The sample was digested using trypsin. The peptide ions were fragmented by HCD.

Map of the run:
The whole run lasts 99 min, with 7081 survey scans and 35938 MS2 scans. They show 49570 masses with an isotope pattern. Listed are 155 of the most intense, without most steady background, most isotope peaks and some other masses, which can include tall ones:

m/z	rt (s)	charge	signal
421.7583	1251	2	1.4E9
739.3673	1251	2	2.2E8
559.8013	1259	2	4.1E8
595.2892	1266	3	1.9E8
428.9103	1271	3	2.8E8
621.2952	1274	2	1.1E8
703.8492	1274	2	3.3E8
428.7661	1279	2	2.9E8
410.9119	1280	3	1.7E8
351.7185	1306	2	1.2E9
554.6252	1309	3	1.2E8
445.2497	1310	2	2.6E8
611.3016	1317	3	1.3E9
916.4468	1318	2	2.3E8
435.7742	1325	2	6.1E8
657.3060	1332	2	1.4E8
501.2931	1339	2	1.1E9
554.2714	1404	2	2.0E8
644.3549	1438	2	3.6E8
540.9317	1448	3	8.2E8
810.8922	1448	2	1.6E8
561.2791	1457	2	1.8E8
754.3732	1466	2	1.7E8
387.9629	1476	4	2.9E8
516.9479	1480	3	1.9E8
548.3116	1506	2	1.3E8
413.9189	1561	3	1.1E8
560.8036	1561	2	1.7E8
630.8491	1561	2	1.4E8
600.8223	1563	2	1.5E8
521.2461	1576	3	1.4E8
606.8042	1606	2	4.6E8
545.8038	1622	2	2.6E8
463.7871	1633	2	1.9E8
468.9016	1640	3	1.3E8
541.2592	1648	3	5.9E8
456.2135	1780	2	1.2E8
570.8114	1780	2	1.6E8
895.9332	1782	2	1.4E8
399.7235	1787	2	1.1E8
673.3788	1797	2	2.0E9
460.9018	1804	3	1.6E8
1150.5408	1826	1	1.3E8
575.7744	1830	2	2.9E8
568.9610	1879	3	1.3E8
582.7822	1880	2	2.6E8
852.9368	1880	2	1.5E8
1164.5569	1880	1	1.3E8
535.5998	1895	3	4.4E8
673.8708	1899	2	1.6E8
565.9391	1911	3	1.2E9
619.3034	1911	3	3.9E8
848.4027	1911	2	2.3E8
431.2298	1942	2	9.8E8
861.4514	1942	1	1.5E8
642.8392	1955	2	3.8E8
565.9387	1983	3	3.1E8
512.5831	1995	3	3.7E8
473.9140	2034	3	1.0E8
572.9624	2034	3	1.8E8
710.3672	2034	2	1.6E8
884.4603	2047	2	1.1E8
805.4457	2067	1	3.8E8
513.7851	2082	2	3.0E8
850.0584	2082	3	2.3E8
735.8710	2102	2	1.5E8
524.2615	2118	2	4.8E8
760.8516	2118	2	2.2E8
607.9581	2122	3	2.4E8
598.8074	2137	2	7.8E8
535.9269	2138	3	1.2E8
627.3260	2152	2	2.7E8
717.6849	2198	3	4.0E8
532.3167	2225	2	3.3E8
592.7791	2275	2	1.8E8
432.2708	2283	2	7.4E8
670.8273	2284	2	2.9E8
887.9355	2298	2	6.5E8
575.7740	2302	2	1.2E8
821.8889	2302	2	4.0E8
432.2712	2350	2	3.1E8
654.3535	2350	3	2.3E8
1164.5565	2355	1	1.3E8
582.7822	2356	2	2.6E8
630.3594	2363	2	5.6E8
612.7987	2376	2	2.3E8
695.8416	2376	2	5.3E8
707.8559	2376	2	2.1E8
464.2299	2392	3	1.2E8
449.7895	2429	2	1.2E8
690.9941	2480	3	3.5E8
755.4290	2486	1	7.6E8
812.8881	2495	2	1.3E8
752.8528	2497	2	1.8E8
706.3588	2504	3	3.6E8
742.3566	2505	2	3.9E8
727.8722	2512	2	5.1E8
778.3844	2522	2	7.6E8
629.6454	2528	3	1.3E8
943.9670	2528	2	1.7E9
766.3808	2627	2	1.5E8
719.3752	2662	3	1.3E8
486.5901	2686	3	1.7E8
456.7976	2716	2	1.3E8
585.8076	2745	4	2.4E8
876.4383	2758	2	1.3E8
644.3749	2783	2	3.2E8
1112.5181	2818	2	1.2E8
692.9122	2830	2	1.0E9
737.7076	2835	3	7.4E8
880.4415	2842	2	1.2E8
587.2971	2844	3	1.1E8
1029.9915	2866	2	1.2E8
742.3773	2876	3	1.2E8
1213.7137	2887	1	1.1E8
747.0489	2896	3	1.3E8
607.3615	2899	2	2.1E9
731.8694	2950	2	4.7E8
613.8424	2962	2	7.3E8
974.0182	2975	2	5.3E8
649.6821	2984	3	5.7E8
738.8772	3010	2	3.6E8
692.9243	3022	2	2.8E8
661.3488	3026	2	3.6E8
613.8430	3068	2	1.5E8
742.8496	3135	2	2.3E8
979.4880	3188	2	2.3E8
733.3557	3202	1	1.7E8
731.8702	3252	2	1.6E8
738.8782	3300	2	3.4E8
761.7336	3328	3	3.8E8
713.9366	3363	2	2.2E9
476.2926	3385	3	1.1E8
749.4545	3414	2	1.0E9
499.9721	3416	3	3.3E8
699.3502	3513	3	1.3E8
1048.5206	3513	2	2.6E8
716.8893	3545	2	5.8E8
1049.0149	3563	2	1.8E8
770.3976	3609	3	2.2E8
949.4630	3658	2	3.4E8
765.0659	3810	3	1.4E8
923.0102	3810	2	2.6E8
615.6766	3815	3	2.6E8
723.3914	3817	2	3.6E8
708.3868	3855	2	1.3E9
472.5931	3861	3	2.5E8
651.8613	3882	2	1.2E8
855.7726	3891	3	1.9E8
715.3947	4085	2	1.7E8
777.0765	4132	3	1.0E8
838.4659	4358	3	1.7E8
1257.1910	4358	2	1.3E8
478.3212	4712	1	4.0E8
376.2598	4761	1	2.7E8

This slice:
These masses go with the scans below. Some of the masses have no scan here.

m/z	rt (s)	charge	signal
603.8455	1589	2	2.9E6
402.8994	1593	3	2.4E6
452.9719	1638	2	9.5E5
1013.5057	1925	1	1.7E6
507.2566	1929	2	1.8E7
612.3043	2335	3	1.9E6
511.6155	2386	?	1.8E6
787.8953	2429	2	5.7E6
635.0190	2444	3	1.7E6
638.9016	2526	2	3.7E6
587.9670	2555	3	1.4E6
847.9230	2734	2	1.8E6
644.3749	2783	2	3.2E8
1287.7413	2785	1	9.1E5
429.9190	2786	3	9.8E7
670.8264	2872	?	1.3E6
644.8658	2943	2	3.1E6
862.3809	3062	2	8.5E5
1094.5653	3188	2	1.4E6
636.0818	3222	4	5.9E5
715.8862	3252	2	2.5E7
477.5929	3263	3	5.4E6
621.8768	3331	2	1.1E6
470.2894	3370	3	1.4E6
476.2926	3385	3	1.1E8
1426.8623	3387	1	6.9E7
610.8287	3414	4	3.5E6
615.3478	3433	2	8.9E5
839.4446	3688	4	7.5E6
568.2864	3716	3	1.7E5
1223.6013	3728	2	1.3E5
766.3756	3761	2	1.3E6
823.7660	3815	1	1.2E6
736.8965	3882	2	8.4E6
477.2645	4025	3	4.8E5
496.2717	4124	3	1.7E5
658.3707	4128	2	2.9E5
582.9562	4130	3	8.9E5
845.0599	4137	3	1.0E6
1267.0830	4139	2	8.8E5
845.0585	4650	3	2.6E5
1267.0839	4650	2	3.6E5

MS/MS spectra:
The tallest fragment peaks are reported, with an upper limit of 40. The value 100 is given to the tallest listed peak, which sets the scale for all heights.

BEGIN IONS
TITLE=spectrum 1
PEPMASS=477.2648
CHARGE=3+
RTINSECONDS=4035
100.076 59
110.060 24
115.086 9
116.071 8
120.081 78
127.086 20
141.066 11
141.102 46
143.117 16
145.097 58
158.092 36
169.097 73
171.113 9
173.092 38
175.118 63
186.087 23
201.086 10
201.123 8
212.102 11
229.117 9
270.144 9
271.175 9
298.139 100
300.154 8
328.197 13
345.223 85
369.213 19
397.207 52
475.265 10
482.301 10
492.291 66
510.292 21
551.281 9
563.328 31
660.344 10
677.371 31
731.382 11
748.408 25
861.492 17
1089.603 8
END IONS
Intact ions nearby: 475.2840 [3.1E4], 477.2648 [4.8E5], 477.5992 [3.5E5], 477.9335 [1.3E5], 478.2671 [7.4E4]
Proposed peptides:
* ATPAEVLANAFGLR (confidence 99%)
Annotation: 175.118: y1, 345.223: y3, 492.291: y4, 563.328: y5, 677.371: y6, 748.408: y7, 861.492: y8, 1089.603: y10, 173.092: b2, 270.144: b3, 158.092: y1-NH3, 271.175: y2-NH3, 328.197: y3-NH3, 475.265: y4-NH3, 660.344: y6-NH3, 731.382: y7-NH3, 551.281: b6-H2O, 145.097: a2, 141.102: PA-CO internal, 143.117: GL-CO internal, 169.097: PA internal, 171.113: GL internal, 186.087: AN internal, 201.086: AE internal, 201.123: EV-CO internal, 229.117: EV internal, 298.139: PAE internal, 300.154: AEV internal, 397.207: PAEV internal, 510.292: PAEVL internal, 120.081: Imm-F

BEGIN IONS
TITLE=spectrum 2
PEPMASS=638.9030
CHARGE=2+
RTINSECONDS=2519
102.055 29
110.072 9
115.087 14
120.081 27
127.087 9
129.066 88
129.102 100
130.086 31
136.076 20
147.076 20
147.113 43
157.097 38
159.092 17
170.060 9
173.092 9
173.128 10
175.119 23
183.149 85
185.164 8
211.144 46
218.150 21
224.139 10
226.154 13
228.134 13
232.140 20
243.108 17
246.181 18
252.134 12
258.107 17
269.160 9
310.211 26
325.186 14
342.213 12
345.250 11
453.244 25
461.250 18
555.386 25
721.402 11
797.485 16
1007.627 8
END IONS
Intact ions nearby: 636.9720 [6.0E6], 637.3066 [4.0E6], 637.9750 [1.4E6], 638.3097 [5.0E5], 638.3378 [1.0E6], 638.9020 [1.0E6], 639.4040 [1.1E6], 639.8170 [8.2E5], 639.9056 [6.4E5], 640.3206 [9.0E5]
Proposed peptides:
* GVLPINQPIVVK (confidence 99%)
Annotation: 147.113: y1, 246.181: y2, 345.250: y3, 555.386: y5, 797.485: y7, 1007.627: y9, 157.097: b2, 130.086: y1-NH3, 129.102: a2, 310.211: VLP internal, 325.186: PIN internal, 453.244: PINQ internal

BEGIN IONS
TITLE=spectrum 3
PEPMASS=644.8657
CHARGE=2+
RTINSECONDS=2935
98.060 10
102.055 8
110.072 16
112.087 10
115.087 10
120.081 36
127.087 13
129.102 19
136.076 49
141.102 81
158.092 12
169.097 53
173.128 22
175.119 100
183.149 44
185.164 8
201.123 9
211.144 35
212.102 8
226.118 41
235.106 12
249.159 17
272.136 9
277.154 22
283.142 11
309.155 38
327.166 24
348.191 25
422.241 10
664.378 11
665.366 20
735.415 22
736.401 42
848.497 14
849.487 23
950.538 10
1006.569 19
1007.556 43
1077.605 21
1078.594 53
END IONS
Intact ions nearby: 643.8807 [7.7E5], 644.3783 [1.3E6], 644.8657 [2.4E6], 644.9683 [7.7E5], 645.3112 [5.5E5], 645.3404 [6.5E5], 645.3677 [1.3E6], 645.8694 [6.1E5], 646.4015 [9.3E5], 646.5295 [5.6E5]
Proposed peptides:
* LPAGTIAYLVN(+0.98)R (confidence 90%)
Annotation: 175.119: y1, 665.366: y5, 736.401: y6, 849.487: y7, 950.538: y8, 1007.556: y9, 1078.594: y10, 211.144: b2, 158.092: y1-NH3, 272.136: y2-H2O, 422.241: b5-H2O, 183.149: a2, 141.102: PA-CO internal, 169.097: PA internal, 226.118: PAG internal, 249.159: YL-CO internal, 277.154: YL internal, 327.166: PAGT internal, 348.191: IAY internal, 112.087: Imm-R-NH3, 136.076: Imm-Y

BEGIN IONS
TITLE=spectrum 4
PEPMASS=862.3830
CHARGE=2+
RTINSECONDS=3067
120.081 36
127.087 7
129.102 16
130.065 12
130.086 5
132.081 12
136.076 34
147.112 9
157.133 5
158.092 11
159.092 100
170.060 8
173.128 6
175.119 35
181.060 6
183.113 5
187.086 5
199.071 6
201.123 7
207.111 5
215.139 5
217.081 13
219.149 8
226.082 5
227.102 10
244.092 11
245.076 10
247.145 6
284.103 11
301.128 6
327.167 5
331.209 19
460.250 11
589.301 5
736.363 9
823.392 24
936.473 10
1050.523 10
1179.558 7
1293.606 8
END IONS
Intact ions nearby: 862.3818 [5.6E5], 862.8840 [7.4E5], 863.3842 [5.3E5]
Proposed peptides:
* DEWNENLSFEEGVR (confidence 99%)
Annotation: 175.119: y1, 331.209: y3, 460.250: y4, 589.301: y5, 736.363: y6, 823.392: y7, 936.473: y8, 1050.523: y9, 1179.558: y10, 1293.606: y11, 245.076: b2, 158.092: y1-NH3, 217.081: a2, 173.128: LS-CO internal, 183.113: LS-H2O internal, 201.123: LS internal, 226.082: NE-H2O internal, 244.092: NE internal, 301.128: WN internal, 120.081: Imm-F, 159.092: Imm-W

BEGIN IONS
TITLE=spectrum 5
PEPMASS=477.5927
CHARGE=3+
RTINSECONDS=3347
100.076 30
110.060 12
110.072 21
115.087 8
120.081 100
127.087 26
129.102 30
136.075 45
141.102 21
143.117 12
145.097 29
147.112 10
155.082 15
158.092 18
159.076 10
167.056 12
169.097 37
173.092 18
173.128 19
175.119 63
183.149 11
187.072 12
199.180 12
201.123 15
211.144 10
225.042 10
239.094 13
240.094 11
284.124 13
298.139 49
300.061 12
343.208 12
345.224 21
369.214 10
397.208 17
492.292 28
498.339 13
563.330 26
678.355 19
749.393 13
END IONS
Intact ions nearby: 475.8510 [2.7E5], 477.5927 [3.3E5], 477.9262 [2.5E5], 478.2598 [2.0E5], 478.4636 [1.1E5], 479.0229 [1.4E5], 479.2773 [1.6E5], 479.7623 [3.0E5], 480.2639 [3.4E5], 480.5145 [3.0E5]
Compared with scan 1, the neutral mass is about 0.98 Da heavier. The peaks in common include scan 1's b2, y1, y3, y4 and y5. Shifted by that mass: that scan's y6 to 678.355, y7 to 749.393.
Proposed peptides:
* ATPAEVLAN(+0.98)AFGLR (confidence 99%)
Annotation: 175.119: y1, 345.224: y3, 492.292: y4, 563.330: y5, 678.355: y6, 749.393: y7, 173.092: b2, 158.092: y1-NH3, 155.082: b2-H2O, 145.097: a2, 141.102: PA-CO internal, 159.076: AN(+0.98)-CO internal, 169.097: PA internal, 187.072: AN(+0.98) internal, 298.139: PAE internal, 397.208: PAEV internal, 120.081: Imm-F

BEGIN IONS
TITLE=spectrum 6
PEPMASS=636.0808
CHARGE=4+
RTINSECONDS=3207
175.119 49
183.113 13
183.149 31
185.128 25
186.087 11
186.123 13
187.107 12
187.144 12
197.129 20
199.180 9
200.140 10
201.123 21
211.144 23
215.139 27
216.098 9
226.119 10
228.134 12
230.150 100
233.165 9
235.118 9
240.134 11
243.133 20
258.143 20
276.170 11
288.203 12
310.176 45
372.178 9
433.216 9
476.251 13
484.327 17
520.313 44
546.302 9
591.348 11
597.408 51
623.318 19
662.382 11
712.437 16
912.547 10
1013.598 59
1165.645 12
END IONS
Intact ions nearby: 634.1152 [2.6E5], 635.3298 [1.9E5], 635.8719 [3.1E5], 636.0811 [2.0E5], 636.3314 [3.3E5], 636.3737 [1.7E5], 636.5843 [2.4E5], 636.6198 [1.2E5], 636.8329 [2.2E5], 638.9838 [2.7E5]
Proposed peptides:
* FKAEFPVFDKVDVN(+0.98)GANAAPIYK (confidence 70%)
* FKAEFPVFDKVDVNGAN(+0.98)AAPIYK (confidence 15%)
Annotation for the first candidate: 310.176: y2, 520.313: y4, 591.348: y5, 662.382: y6, 276.170: b2, 476.251: b4, 623.318: b5

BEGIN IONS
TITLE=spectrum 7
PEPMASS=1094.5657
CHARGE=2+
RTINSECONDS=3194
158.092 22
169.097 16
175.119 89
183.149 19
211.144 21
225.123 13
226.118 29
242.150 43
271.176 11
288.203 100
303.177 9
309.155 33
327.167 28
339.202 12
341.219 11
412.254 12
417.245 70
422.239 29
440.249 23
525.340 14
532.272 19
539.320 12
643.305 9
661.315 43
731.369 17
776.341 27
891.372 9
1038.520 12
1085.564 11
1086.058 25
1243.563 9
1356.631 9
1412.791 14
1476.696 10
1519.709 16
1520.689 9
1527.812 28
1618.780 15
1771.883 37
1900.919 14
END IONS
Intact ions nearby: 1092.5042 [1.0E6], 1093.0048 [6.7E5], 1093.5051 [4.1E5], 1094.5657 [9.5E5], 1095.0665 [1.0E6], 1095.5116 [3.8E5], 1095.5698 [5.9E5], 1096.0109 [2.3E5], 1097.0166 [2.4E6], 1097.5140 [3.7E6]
Proposed peptides:
* LPAGTIVYLVNRDDEDELR (confidence 99%)
Annotation: 175.119: y1, 288.203: y2, 417.245: y3, 532.272: y4, 661.315: y5, 776.341: y6, 891.372: y7, 211.144: b2, 339.202: b4, 440.249: b5, 1412.791: b13, 1527.812: b14, 1771.883: b16, 1900.919: b17, 158.092: y1-NH3, 271.176: y2-NH3, 643.305: y5-H2O, 1243.563: y10-NH3, 1356.631: y11-NH3, 1519.709: y12-NH3, 1618.780: y13-NH3, 422.239: b5-H2O, 183.149: a2, 412.254: a5, 1085.564: parent-H2O++, 1086.058: parent-NH3++, 169.097: PA internal, 226.118: PAG internal, 327.167: PAGT internal, 539.320: PAGTIV internal

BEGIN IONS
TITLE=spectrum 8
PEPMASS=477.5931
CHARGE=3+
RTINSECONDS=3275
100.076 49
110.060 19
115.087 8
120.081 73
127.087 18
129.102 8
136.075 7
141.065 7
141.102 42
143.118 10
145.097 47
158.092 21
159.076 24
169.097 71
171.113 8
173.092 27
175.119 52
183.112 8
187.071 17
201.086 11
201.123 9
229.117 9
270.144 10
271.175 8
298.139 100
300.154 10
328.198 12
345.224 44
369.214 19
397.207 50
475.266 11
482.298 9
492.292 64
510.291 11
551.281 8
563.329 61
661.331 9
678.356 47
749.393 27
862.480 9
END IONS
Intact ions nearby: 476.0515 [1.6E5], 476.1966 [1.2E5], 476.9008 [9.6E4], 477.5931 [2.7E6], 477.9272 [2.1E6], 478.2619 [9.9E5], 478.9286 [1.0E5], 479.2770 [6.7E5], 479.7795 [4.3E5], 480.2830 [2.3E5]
The same precursor as scan 5. Recurring here: that scan's b2, y1, y3, y4, y5, y6 and y7.
Proposed peptides:
* ATPAEVLAN(+0.98)AFGLR (confidence 99%)
Annotation: 175.119: y1, 345.224: y3, 492.292: y4, 563.329: y5, 678.356: y6, 749.393: y7, 862.480: y8, 173.092: b2, 270.144: b3, 158.092: y1-NH3, 271.175: y2-NH3, 328.198: y3-NH3, 475.266: y4-NH3, 661.331: y6-NH3, 551.281: b6-H2O, 145.097: a2, 141.102: PA-CO internal, 143.118: GL-CO internal, 159.076: AN(+0.98)-CO internal, 169.097: PA internal, 171.113: GL internal, 187.071: AN(+0.98) internal, 201.086: AE internal, 201.123: EV-CO internal, 229.117: EV internal, 298.139: PAE internal, 300.154: AEV internal, 397.207: PAEV internal, 510.291: PAEVL internal, 120.081: Imm-F

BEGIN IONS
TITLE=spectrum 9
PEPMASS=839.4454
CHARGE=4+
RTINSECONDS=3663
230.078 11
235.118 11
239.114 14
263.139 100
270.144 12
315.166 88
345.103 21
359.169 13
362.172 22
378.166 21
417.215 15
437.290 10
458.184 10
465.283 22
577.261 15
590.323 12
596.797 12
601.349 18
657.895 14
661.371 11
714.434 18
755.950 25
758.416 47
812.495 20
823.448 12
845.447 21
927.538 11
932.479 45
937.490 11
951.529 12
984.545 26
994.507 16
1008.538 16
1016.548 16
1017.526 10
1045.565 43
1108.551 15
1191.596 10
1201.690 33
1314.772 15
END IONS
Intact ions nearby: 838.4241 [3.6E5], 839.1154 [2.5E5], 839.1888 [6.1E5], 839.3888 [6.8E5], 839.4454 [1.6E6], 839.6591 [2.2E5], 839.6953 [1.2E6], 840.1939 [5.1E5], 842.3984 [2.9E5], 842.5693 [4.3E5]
Proposed peptides: not identified

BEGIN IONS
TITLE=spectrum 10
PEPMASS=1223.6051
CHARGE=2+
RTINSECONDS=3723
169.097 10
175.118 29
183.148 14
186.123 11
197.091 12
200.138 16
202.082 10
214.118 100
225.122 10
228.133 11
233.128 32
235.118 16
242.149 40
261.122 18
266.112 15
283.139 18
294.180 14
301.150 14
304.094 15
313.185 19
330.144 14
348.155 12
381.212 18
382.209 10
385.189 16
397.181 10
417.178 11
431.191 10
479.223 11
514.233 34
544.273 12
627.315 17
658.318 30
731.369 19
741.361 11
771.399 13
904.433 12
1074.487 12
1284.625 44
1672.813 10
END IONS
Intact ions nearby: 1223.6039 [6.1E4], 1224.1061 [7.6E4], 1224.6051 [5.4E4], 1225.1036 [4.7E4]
Proposed peptides:
* VNVSNPYSTSIPIC(+71.04)EINYSFK (confidence 75%)
* another sequence or form (confidence 25%)
Annotation: 294.180: y2, 381.212: y3, 544.273: y4, 658.318: y5, 771.399: y6, 1074.487: y8, 1284.625: y10, 1672.813: y14, 214.118: b2, 313.185: b3, 197.091: b2-NH3, 382.209: b4-H2O, 186.123: a2, 200.138: IN-CO internal, 202.082: SN internal, 228.133: IN internal, 233.128: PY-CO internal, 261.122: PY internal, 283.139: NVS-H2O internal, 301.150: NVS internal, 304.094: C(+71.04)E internal, 330.144: PYS-H2O internal, 348.155: PYS internal, 385.189: PIC(+71.04) internal, 417.178: IC(+71.04)E internal, 514.233: PIC(+71.04)E internal, 627.315: PIC(+71.04)EI internal, 741.361: PIC(+71.04)EIN internal

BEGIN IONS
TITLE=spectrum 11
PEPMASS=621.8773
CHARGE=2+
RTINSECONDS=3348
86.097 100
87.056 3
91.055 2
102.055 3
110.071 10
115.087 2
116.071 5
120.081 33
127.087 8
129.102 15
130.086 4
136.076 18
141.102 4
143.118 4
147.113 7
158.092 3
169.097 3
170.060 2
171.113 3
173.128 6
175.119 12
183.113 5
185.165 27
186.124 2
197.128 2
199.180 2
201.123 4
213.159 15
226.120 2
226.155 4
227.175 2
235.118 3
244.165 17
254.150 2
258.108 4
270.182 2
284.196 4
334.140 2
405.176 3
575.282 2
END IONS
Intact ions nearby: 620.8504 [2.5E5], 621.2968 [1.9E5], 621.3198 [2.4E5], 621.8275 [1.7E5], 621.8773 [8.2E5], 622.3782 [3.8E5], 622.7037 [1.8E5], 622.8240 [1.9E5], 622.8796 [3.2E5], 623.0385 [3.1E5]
Proposed peptides:
* IVIGLFGEAVPK (confidence 90%)
Annotation: 147.113: y1, 244.165: y2, 213.159: b2, 129.102: y1-H2O, 130.086: y1-NH3, 226.155: y2-H2O, 185.165: a2, 143.118: IG-CO internal, 171.113: IG internal, 197.128: VP internal, 258.108: GEA internal, 270.182: VIG internal, 284.196: IGL internal, 334.140: FGE internal, 405.176: FGEA internal, 86.097: Imm-L/I, 102.055: Imm-E, 120.081: Imm-F

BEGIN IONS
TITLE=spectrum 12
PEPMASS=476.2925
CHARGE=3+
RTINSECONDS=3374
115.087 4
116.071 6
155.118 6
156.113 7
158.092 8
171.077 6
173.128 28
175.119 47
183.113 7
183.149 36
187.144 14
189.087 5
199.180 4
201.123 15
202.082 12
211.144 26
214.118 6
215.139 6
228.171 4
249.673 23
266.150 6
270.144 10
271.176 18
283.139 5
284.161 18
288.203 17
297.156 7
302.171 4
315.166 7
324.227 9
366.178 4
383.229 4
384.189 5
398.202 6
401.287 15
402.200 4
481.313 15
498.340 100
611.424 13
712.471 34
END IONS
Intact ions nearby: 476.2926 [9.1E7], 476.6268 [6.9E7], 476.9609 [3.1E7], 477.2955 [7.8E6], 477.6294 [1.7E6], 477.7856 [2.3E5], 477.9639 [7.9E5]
Proposed peptides:
* ISTVNSLTLPILR (confidence 99%)
Annotation: 175.119: y1, 288.203: y2, 401.287: y3, 498.340: y4, 249.673: y4++, 611.424: y5, 712.471: y6, 201.123: b2, 302.171: b3, 158.092: y1-NH3, 271.176: y2-NH3, 481.313: y4-NH3, 183.113: b2-H2O, 284.161: b3-H2O, 383.229: b4-H2O, 173.128: a2, 171.077: ST-H2O internal, 183.149: LP-CO internal, 187.144: LT-CO internal, 189.087: ST internal, 202.082: NS internal, 211.144: LP internal, 214.118: VN internal, 215.139: LT internal, 297.156: TVN-H2O internal, 315.166: TVN internal, 324.227: LPI internal, 402.200: STVN internal

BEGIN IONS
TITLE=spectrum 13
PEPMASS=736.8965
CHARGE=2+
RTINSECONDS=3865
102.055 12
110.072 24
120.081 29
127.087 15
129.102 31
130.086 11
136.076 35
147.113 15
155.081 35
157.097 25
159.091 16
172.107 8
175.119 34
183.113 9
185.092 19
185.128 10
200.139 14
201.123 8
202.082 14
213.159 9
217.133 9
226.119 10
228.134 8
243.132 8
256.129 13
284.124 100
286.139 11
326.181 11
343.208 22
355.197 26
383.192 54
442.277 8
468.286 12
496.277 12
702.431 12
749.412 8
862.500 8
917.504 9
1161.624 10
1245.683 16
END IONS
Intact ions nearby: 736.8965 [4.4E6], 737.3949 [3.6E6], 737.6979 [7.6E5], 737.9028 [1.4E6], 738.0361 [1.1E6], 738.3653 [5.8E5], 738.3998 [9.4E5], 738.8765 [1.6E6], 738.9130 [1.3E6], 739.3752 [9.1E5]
Proposed peptides: unknown

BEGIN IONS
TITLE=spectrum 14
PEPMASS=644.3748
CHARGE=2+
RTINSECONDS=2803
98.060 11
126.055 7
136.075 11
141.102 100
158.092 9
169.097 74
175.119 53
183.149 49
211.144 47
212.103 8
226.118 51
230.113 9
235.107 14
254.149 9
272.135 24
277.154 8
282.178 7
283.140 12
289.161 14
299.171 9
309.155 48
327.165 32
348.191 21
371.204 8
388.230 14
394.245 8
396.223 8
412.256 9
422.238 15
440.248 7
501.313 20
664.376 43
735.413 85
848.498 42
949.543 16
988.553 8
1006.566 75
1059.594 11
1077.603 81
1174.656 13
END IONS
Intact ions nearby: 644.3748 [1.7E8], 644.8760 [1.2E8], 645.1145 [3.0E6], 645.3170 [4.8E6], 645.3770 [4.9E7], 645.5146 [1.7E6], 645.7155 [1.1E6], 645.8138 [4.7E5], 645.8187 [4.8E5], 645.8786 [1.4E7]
Relative to scan 3, this peptide measures about 0.98 Da lighter. Shared peaks include that scan's b2 and y1. Moved by the same mass: that scan's y5 to 664.376, y6 to 735.413, y7 to 848.498, y8 to 949.543, y9 to 1006.566.
Proposed peptides:
* LPAGTIAYLVNR (confidence 99%)
Annotation: 175.119: y1, 289.161: y2, 388.230: y3, 501.313: y4, 664.376: y5, 735.413: y6, 848.498: y7, 949.543: y8, 1006.566: y9, 1077.603: y10, 1174.656: y11, 211.144: b2, 282.178: b3, 440.248: b5, 158.092: y1-NH3, 272.135: y2-NH3, 371.204: y3-NH3, 988.553: y9-H2O, 1059.594: y10-H2O, 422.238: b5-H2O, 183.149: a2, 412.256: a5, 141.102: PA-CO internal, 169.097: PA internal, 212.103: AGT-H2O internal, 226.118: PAG internal, 230.113: AGT internal, 235.107: AY internal, 277.154: YL internal, 327.165: PAGT internal, 348.191: IAY internal, 136.075: Imm-Y

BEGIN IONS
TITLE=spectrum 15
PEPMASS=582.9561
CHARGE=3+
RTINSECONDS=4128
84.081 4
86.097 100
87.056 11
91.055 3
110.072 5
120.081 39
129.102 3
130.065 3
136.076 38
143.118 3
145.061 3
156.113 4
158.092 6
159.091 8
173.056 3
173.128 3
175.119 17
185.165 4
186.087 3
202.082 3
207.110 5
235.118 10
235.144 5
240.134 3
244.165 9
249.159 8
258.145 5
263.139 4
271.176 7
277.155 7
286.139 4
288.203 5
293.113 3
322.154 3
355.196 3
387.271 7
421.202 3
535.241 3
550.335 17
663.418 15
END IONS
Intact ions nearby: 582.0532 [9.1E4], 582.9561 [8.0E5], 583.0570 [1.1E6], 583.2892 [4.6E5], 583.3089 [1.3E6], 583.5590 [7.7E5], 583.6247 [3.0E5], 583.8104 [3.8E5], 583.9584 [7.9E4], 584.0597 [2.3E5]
Proposed peptides:
* WYEIASFPSFFQPK (confidence 60%)
* another sequence or form (confidence 40%)
Annotation: 244.165: y2, 129.102: y1-H2O, 355.196: y3-NH3, 322.154: a2, 293.113: YE internal, 84.081: Imm-K-NH3, 86.097: Imm-L/I, 120.081: Imm-F, 136.076: Imm-Y, 159.091: Imm-W

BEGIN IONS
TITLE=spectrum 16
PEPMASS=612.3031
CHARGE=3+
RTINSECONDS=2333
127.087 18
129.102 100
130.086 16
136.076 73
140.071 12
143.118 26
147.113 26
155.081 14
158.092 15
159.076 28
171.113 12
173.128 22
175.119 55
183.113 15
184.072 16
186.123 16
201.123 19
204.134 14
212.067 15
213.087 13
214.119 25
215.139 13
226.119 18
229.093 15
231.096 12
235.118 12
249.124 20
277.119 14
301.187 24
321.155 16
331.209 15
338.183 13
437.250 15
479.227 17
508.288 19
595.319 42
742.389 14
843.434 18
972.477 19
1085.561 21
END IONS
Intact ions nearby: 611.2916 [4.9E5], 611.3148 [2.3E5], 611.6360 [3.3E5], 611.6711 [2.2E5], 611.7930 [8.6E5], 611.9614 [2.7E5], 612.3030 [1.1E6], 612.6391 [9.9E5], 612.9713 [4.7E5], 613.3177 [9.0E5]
Proposed peptides:
* NNTEYKLETFSAVYR (confidence 99%)
Annotation: 175.119: y1, 338.183: y2, 437.250: y3, 508.288: y4, 595.319: y5, 742.389: y6, 843.434: y7, 972.477: y8, 1085.561: y9, 229.093: b2, 158.092: y1-NH3, 321.155: y2-NH3, 212.067: b2-NH3, 136.076: Imm-Y

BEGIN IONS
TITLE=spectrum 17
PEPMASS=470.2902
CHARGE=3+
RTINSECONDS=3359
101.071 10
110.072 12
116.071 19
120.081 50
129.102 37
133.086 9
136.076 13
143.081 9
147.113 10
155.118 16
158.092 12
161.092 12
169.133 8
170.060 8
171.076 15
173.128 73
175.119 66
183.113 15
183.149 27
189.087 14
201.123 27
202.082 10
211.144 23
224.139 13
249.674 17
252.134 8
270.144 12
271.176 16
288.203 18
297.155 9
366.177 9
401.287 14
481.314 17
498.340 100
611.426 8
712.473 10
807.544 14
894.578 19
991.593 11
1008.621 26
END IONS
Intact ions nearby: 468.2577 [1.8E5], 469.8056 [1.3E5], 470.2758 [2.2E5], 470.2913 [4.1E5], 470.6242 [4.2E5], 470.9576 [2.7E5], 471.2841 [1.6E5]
Proposed peptides:
* ISTVNSLT(-18.01)LPILR (confidence 35%)
* ISTVNS(-18.01)LTLPILR (confidence 35%)
* another sequence or form (confidence 30%)
These differ only in where the modification sits.
Annotation for the first candidate: 175.119: y1, 288.203: y2, 401.287: y3, 498.340: y4, 249.674: y4++, 611.426: y5, 807.544: y7, 894.578: y8, 1008.621: y9, 201.123: b2, 158.092: y1-NH3, 271.176: y2-NH3, 481.314: y4-NH3, 991.593: y9-NH3, 183.113: b2-H2O, 173.128: a2, 161.092: ST-CO internal, 171.076: ST-H2O internal, 183.149: LP-CO internal, 189.087: ST internal, 202.082: NS internal, 211.144: LP internal

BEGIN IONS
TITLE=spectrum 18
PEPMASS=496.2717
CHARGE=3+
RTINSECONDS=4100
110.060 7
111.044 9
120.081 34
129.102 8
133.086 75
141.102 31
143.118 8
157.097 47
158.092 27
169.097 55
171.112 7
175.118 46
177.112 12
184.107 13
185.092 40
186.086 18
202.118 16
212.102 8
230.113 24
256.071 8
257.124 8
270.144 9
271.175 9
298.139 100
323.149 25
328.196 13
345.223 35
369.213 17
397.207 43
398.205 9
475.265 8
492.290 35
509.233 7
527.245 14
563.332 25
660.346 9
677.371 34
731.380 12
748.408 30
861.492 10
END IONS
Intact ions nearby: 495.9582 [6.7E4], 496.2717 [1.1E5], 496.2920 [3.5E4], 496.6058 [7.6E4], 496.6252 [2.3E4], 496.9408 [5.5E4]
Relative to scan 1, this peptide measures about 57.02 Da heavier. Shared peaks include scan 1's y1, y3, y4, y5, y6, y7 and y8. Moved by the same mass: scan 1's b2 to 230.113.
Proposed peptides:
* (+57.02)-ATPAEVLANAFGLR (confidence 75%)
* another sequence or form (confidence 25%)
Annotation: 175.118: y1, 345.223: y3, 492.290: y4, 563.332: y5, 677.371: y6, 748.408: y7, 861.492: y8, 230.113: b2, 398.205: b4, 527.245: b5, 158.092: y1-NH3, 271.175: y2-NH3, 328.196: y3-NH3, 475.265: y4-NH3, 660.346: y6-NH3, 731.380: y7-NH3, 212.102: b2-H2O, 509.233: b5-H2O, 202.118: a2, 141.102: PA-CO internal, 143.118: GL-CO internal, 169.097: PA internal, 171.112: GL internal, 186.086: AN internal, 257.124: ANA internal, 270.144: TPA internal, 298.139: PAE internal, 397.207: PAEV internal, 120.081: Imm-F

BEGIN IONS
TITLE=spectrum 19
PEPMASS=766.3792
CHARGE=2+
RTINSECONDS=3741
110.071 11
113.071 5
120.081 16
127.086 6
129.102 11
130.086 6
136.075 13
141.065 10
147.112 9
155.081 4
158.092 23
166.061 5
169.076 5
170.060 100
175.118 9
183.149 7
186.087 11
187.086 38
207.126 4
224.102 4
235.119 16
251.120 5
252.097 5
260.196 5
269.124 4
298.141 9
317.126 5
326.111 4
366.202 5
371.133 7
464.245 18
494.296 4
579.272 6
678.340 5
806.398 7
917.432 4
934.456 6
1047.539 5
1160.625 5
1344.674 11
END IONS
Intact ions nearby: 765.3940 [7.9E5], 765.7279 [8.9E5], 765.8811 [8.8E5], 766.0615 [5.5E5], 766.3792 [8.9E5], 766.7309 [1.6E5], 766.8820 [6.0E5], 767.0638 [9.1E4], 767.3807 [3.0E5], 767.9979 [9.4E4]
Proposed peptides:
* NGPLEFFGFTTSSK (confidence 60%)
* another sequence or form (confidence 40%)
Annotation: 147.112: y1, 269.124: b3, 129.102: y1-H2O, 130.086: y1-NH3, 252.097: b3-NH3, 120.081: Imm-F

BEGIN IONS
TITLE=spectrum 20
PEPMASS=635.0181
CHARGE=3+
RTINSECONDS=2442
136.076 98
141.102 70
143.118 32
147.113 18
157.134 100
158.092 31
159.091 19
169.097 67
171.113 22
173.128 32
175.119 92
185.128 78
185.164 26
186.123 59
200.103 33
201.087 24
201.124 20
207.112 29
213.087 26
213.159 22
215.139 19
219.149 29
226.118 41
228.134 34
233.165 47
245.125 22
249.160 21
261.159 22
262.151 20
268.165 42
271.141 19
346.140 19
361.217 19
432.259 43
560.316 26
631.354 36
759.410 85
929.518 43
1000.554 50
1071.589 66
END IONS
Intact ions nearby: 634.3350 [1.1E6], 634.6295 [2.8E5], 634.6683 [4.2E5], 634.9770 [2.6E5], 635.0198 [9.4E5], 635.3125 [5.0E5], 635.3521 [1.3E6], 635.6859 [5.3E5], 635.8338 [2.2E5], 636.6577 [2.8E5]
Proposed peptides:
* IAESFVK(+57.02)AAGIGAAQAVSR (confidence 40%)
* (+57.02)-IAESFVKAAGIGAAQAVSR (confidence 25%)
* IAE(+57.02)SFVKAAGIGAAQAVSR (confidence 5%)
* another sequence or form (confidence 30%)
These differ only in where the modification sits.
Annotation for the first candidate: 175.119: y1, 262.151: y2, 361.217: y3, 432.259: y4, 560.316: y5, 631.354: y6, 759.410: y8, 929.518: y10, 1000.554: y11, 1071.589: y12, 185.128: b2, 158.092: y1-NH3, 245.125: y2-NH3, 157.134: a2, 143.118: GI-CO internal, 171.113: GI internal, 200.103: AQ internal, 201.087: AE internal, 228.134: GIG internal, 271.141: AAQ internal

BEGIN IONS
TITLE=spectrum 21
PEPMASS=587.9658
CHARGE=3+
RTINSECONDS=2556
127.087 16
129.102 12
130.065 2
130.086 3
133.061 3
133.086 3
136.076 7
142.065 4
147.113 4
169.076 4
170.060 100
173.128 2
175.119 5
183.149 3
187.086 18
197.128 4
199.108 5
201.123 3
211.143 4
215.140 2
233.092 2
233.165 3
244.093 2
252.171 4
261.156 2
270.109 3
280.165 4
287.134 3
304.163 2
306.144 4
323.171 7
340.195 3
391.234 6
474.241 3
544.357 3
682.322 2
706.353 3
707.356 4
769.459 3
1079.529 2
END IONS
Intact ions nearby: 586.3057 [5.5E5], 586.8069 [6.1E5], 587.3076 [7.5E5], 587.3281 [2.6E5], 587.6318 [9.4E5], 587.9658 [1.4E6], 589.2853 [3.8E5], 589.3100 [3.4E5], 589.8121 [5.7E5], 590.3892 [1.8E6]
Proposed peptides: none found

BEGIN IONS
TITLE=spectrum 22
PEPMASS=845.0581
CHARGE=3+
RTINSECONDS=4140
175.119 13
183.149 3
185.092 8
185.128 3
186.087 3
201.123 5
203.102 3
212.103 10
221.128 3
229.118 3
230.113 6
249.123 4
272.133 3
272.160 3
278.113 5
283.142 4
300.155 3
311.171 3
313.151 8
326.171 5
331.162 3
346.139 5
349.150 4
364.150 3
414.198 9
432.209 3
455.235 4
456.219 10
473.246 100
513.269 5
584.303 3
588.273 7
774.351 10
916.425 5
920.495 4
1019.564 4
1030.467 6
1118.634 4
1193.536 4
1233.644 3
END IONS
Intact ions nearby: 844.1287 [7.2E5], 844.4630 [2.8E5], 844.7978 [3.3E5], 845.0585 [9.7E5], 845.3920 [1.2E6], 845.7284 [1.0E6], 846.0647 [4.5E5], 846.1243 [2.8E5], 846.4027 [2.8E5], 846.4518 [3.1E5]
Proposed peptides:
* TTQTVAVEFDTFYNAAWDPSNR (confidence 90%)
Annotation: 175.119: y1, 473.246: y4, 588.273: y5, 774.351: y6, 916.425: y8, 1030.467: y9, 1193.536: y10, 203.102: b2, 331.162: b3, 432.209: b4, 272.133: y2-NH3, 455.235: y4-H2O, 456.219: y4-NH3, 185.092: b2-H2O, 313.151: b3-H2O, 414.198: b4-H2O, 513.269: b5-H2O, 584.303: b6-H2O, 186.087: NA internal, 201.123: TV internal, 212.103: TQ-H2O internal, 221.128: TF-CO internal, 229.118: VE internal, 230.113: TQ internal, 249.123: TF internal, 272.160: TVA internal, 278.113: YN internal, 300.155: AVE internal, 346.139: FDT-H2O internal, 349.150: YNA internal, 364.150: FDT internal

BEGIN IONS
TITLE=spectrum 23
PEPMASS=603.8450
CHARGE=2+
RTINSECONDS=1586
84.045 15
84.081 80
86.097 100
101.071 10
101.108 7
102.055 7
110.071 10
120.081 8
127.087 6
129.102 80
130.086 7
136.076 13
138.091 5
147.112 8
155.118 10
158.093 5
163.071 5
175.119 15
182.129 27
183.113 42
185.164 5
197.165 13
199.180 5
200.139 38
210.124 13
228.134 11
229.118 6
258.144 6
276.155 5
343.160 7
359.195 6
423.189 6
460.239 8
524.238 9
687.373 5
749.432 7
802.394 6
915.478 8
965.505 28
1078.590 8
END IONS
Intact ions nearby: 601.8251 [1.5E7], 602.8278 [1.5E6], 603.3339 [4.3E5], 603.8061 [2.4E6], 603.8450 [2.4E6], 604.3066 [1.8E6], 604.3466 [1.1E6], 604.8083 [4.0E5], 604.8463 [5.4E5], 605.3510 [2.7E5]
Proposed peptides:
* KISEYVAQLR (confidence 99%)
Annotation: 175.119: y1, 749.432: y6, 965.505: y8, 1078.590: y9, 158.093: y1-NH3, 101.108: a1, 84.045: Imm-E-H2O, 84.081: Imm-K-NH3, 86.097: Imm-L/I, 101.071: Imm-Q, 102.055: Imm-E, 136.076: Imm-Y

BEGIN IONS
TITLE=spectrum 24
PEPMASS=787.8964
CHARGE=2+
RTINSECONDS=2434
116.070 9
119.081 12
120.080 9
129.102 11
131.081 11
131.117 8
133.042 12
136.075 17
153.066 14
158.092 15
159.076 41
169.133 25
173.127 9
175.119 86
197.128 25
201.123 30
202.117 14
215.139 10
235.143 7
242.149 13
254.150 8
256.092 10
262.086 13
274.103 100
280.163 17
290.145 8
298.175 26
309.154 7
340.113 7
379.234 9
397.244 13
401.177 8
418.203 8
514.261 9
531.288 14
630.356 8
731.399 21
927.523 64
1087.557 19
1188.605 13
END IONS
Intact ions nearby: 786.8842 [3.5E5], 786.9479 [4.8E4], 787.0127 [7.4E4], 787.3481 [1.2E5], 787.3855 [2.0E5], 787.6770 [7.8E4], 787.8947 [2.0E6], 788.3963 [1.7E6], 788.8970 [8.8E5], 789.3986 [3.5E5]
Proposed peptides:
* TGDLTC(+57.02)PVTVLQDR (confidence 99%)
Annotation: 175.119: y1, 290.145: y2, 418.203: y3, 531.288: y4, 630.356: y5, 731.399: y6, 927.523: y8, 1087.557: y9, 1188.605: y10, 159.076: b2, 274.103: b3, 158.092: y1-NH3, 401.177: y3-NH3, 514.261: y4-NH3, 256.092: b3-H2O, 131.081: a2, 169.133: PV-CO internal, 173.127: VT-CO internal, 197.128: PV internal, 201.123: VT internal, 215.139: LT internal, 242.149: LQ internal, 262.086: TC(+57.02) internal, 280.163: PVT-H2O internal, 298.175: PVT internal, 397.244: PVTV internal, 133.042: Imm-C(cam)

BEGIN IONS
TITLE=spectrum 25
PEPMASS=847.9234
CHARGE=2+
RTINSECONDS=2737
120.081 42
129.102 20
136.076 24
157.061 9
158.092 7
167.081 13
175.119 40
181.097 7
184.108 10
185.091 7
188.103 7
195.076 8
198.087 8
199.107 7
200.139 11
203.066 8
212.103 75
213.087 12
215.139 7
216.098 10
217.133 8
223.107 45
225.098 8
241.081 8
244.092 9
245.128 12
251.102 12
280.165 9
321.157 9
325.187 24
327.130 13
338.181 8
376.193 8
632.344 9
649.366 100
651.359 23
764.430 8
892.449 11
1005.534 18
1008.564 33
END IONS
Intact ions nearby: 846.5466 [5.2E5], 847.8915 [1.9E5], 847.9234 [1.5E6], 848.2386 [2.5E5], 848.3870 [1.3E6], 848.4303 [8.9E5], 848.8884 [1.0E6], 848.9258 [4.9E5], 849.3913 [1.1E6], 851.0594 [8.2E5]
Proposed peptides:
* SYDPNIIQDPTIYR (confidence 90%)
Annotation: 175.119: y1, 338.181: y2, 649.366: y5, 892.449: y7, 1005.534: y8, 251.102: b2, 158.092: y1-NH3, 321.157: y2-NH3, 632.344: y5-NH3, 223.107: a2, 325.187: PNI internal, 327.130: DPN internal, 136.076: Imm-Y

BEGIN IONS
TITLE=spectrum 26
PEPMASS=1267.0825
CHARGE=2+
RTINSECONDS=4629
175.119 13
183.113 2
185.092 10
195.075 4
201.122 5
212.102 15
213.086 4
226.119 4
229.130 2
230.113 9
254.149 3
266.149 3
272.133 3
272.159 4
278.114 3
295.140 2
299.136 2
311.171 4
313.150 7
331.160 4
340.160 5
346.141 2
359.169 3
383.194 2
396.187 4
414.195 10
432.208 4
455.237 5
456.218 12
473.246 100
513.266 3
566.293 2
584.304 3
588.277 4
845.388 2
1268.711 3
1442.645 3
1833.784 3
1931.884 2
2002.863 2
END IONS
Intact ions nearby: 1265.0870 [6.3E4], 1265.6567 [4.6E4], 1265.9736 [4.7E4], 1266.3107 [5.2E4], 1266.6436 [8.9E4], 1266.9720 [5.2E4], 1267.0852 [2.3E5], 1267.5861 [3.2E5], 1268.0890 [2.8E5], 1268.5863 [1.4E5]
The same neutral mass as scan 22, at another charge, but 8 min later. The peaks in common include that scan's b3, b4, y1, y4 and y5.
Proposed peptides:
* TTQTVAVEFDTFYNAAWDPSNR (confidence 90%)
Annotation: 175.119: y1, 473.246: y4, 588.277: y5, 845.388: y7, 1931.884: y16, 2002.863: y17, 331.160: b3, 432.208: b4, 272.133: y2-NH3, 359.169: y3-NH3, 455.237: y4-H2O, 456.218: y4-NH3, 185.092: b2-H2O, 313.150: b3-H2O, 414.195: b4-H2O, 513.266: b5-H2O, 584.304: b6-H2O, 183.113: TV-H2O internal, 201.122: TV internal, 212.102: TQ-H2O internal, 213.086: DP internal, 230.113: TQ internal, 254.149: TVA-H2O internal, 272.159: TVA internal, 278.114: YN internal, 299.136: PSN internal

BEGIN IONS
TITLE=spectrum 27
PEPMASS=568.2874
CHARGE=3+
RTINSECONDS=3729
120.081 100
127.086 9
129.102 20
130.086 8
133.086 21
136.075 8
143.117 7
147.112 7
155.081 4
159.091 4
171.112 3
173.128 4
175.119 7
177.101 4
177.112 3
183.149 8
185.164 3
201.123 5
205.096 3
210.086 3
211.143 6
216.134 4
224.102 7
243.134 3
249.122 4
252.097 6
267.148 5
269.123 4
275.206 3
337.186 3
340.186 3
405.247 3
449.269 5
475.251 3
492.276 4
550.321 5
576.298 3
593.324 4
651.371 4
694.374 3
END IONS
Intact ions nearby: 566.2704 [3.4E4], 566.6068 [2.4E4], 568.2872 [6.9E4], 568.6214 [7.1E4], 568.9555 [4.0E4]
Proposed peptides:
* NGPLEFFGFTTSSK(+43.01)K (confidence 35%)
* another sequence or form (confidence 65%)
Annotation: 147.112: y1, 405.247: y3, 492.276: y4, 593.324: y5, 694.374: y6, 269.123: b3, 129.102: y1-H2O, 130.086: y1-NH3, 475.251: y4-NH3, 576.298: y5-NH3, 252.097: b3-NH3, 127.086: GP-CO internal, 155.081: GP internal, 177.101: FG-CO internal, 183.149: PL-CO internal, 205.096: FG internal, 211.143: PL internal, 243.134: LE internal, 249.122: FT internal, 340.186: PLE internal, 120.081: Imm-F

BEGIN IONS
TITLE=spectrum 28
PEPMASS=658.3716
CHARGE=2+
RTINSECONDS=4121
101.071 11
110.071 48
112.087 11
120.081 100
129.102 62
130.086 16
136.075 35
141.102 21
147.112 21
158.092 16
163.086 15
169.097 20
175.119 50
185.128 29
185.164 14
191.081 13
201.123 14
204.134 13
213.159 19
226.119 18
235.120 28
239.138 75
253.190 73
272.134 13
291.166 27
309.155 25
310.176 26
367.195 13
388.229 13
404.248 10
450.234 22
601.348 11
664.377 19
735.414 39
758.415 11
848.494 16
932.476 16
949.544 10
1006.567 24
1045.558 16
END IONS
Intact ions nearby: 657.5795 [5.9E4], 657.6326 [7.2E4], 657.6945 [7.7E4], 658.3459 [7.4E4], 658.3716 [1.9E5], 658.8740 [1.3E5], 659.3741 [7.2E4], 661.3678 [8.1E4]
Against scan 14, this peptide measures about 27.99 Da heavier. Shared peaks include that scan's y1, y3, y5, y6, y7, y8 and y9. Moved by the same mass: that scan's b2 to 239.138, b3 to 310.176.
Proposed peptides:
* (+27.99)-LPAGTIAYLVNR (confidence 90%)
Annotation: 175.119: y1, 388.229: y3, 664.377: y5, 735.414: y6, 848.494: y7, 949.544: y8, 1006.567: y9, 239.138: b2, 310.176: b3, 367.195: b4, 158.092: y1-NH3, 272.134: y2-NH3, 450.234: b5-H2O, 226.119: PAG internal, 112.087: Imm-R-NH3, 136.075: Imm-Y

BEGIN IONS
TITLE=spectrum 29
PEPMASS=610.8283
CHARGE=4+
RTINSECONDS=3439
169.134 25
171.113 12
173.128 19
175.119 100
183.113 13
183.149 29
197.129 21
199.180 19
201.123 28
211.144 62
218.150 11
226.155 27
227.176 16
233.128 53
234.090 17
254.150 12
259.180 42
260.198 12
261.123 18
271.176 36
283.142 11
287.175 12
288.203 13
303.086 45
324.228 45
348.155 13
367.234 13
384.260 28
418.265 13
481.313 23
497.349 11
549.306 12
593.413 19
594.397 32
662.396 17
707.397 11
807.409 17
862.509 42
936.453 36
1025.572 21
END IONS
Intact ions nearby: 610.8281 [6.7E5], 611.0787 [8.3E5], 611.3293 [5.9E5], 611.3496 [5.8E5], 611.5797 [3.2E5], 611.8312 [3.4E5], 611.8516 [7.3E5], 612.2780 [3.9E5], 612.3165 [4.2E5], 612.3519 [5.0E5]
Proposed peptides: none found

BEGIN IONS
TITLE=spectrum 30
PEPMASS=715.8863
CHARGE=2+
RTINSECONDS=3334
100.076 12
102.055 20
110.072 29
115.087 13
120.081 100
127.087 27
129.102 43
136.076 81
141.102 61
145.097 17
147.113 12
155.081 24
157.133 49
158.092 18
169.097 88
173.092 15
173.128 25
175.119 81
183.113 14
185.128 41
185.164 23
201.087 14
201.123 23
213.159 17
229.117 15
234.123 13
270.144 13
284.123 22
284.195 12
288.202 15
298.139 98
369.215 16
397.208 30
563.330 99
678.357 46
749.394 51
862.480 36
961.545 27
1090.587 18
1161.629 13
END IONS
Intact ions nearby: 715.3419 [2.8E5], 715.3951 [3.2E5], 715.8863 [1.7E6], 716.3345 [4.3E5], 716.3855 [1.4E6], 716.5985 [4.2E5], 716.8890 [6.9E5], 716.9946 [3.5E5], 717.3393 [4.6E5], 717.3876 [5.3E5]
Same neutral mass as scan 8, at another charge. Shared peaks include that scan's b2, b3, y1, y5, y6, y7 and y8.
Proposed peptides:
* ATPAEVLAN(+0.98)AFGLR (confidence 99%)
Annotation: 175.119: y1, 288.202: y2, 563.330: y5, 678.357: y6, 749.394: y7, 862.480: y8, 961.545: y9, 1090.587: y10, 1161.629: y11, 173.092: b2, 270.144: b3, 158.092: y1-NH3, 155.081: b2-H2O, 145.097: a2, 141.102: PA-CO internal, 157.133: LA-CO internal, 169.097: PA internal, 185.128: LA internal, 185.164: VL-CO internal, 201.087: AE internal, 201.123: EV-CO internal, 213.159: VL internal, 229.117: EV internal, 284.195: VLA internal, 298.139: PAE internal, 397.208: PAEV internal, 102.055: Imm-E, 120.081: Imm-F

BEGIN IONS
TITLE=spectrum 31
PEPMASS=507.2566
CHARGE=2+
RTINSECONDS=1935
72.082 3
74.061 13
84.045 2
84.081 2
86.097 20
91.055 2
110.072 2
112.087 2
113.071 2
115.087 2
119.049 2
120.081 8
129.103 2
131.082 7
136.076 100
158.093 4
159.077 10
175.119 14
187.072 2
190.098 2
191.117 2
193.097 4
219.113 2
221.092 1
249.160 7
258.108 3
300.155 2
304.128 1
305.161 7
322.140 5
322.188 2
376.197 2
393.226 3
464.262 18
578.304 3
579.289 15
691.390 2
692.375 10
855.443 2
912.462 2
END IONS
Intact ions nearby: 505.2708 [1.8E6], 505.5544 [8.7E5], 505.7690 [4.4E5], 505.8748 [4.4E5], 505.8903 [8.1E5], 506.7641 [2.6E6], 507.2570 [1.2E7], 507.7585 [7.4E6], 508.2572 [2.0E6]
Proposed peptides:
* TGYIN(+0.98)AAFR (confidence 99%)
Annotation: 175.119: y1, 322.188: y2, 393.226: y3, 464.262: y4, 579.289: y5, 692.375: y6, 855.443: y7, 912.462: y8, 159.077: b2, 322.140: b3, 158.093: y1-NH3, 305.161: y2-NH3, 376.197: y3-NH3, 304.128: b3-H2O, 74.061: a1, 131.082: a2, 187.072: N(+0.98)A internal, 191.117: AF-CO internal, 193.097: GY-CO internal, 219.113: AF internal, 221.092: GY internal, 258.108: N(+0.98)AA internal, 300.155: IN(+0.98)A internal, 86.097: Imm-L/I, 112.087: Imm-R-NH3, 120.081: Imm-F, 136.076: Imm-Y

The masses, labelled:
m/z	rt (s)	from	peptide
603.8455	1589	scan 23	KISEYVAQLR
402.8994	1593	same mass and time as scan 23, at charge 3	KISEYVAQLR
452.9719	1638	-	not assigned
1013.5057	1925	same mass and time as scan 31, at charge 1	TGYIN(+0.98)AAFR
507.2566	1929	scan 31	TGYIN(+0.98)AAFR
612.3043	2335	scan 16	NNTEYKLETFSAVYR
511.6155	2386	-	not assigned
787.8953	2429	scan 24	TGDLTC(+57.02)PVTVLQDR
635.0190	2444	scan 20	IAESFVK(+57.02)AAGIGAAQAVSR (only a guess)
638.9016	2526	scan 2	GVLPINQPIVVK
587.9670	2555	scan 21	not assigned
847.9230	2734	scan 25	SYDPNIIQDPTIYR
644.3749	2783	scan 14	LPAGTIAYLVNR
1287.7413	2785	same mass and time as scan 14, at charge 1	LPAGTIAYLVNR
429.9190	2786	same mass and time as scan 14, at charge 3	LPAGTIAYLVNR
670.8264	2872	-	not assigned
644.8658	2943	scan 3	LPAGTIAYLVN(+0.98)R
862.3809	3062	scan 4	DEWNENLSFEEGVR
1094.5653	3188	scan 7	LPAGTIVYLVNRDDEDELR
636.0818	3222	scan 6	FKAEFPVFDKVDVN(+0.98)GANAAPIYK (uncertain)
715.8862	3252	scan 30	ATPAEVLAN(+0.98)AFGLR
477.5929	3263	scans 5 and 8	ATPAEVLAN(+0.98)AFGLR
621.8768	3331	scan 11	IVIGLFGEAVPK
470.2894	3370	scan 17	ISTVNSLT(-18.01)LPILR (only a guess)
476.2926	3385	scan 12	ISTVNSLTLPILR
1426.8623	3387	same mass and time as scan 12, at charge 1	ISTVNSLTLPILR
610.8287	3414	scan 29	not assigned
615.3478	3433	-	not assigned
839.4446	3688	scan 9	not assigned
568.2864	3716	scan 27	NGPLEFFGFTTSSK(+43.01)K (only a guess)
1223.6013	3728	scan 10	VNVSNPYSTSIPIC(+71.04)EINYSFK (uncertain)
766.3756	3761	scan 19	NGPLEFFGFTTSSK (uncertain)
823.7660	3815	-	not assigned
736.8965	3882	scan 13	not assigned
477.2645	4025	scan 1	ATPAEVLANAFGLR
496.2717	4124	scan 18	(+57.02)-ATPAEVLANAFGLR (uncertain)
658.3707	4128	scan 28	(+27.99)-LPAGTIAYLVNR
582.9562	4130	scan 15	WYEIASFPSFFQPK (uncertain)
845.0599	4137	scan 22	TTQTVAVEFDTFYNAAWDPSNR
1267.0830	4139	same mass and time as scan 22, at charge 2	TTQTVAVEFDTFYNAAWDPSNR
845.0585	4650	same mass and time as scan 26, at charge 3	TTQTVAVEFDTFYNAAWDPSNR
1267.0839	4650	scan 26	TTQTVAVEFDTFYNAAWDPSNR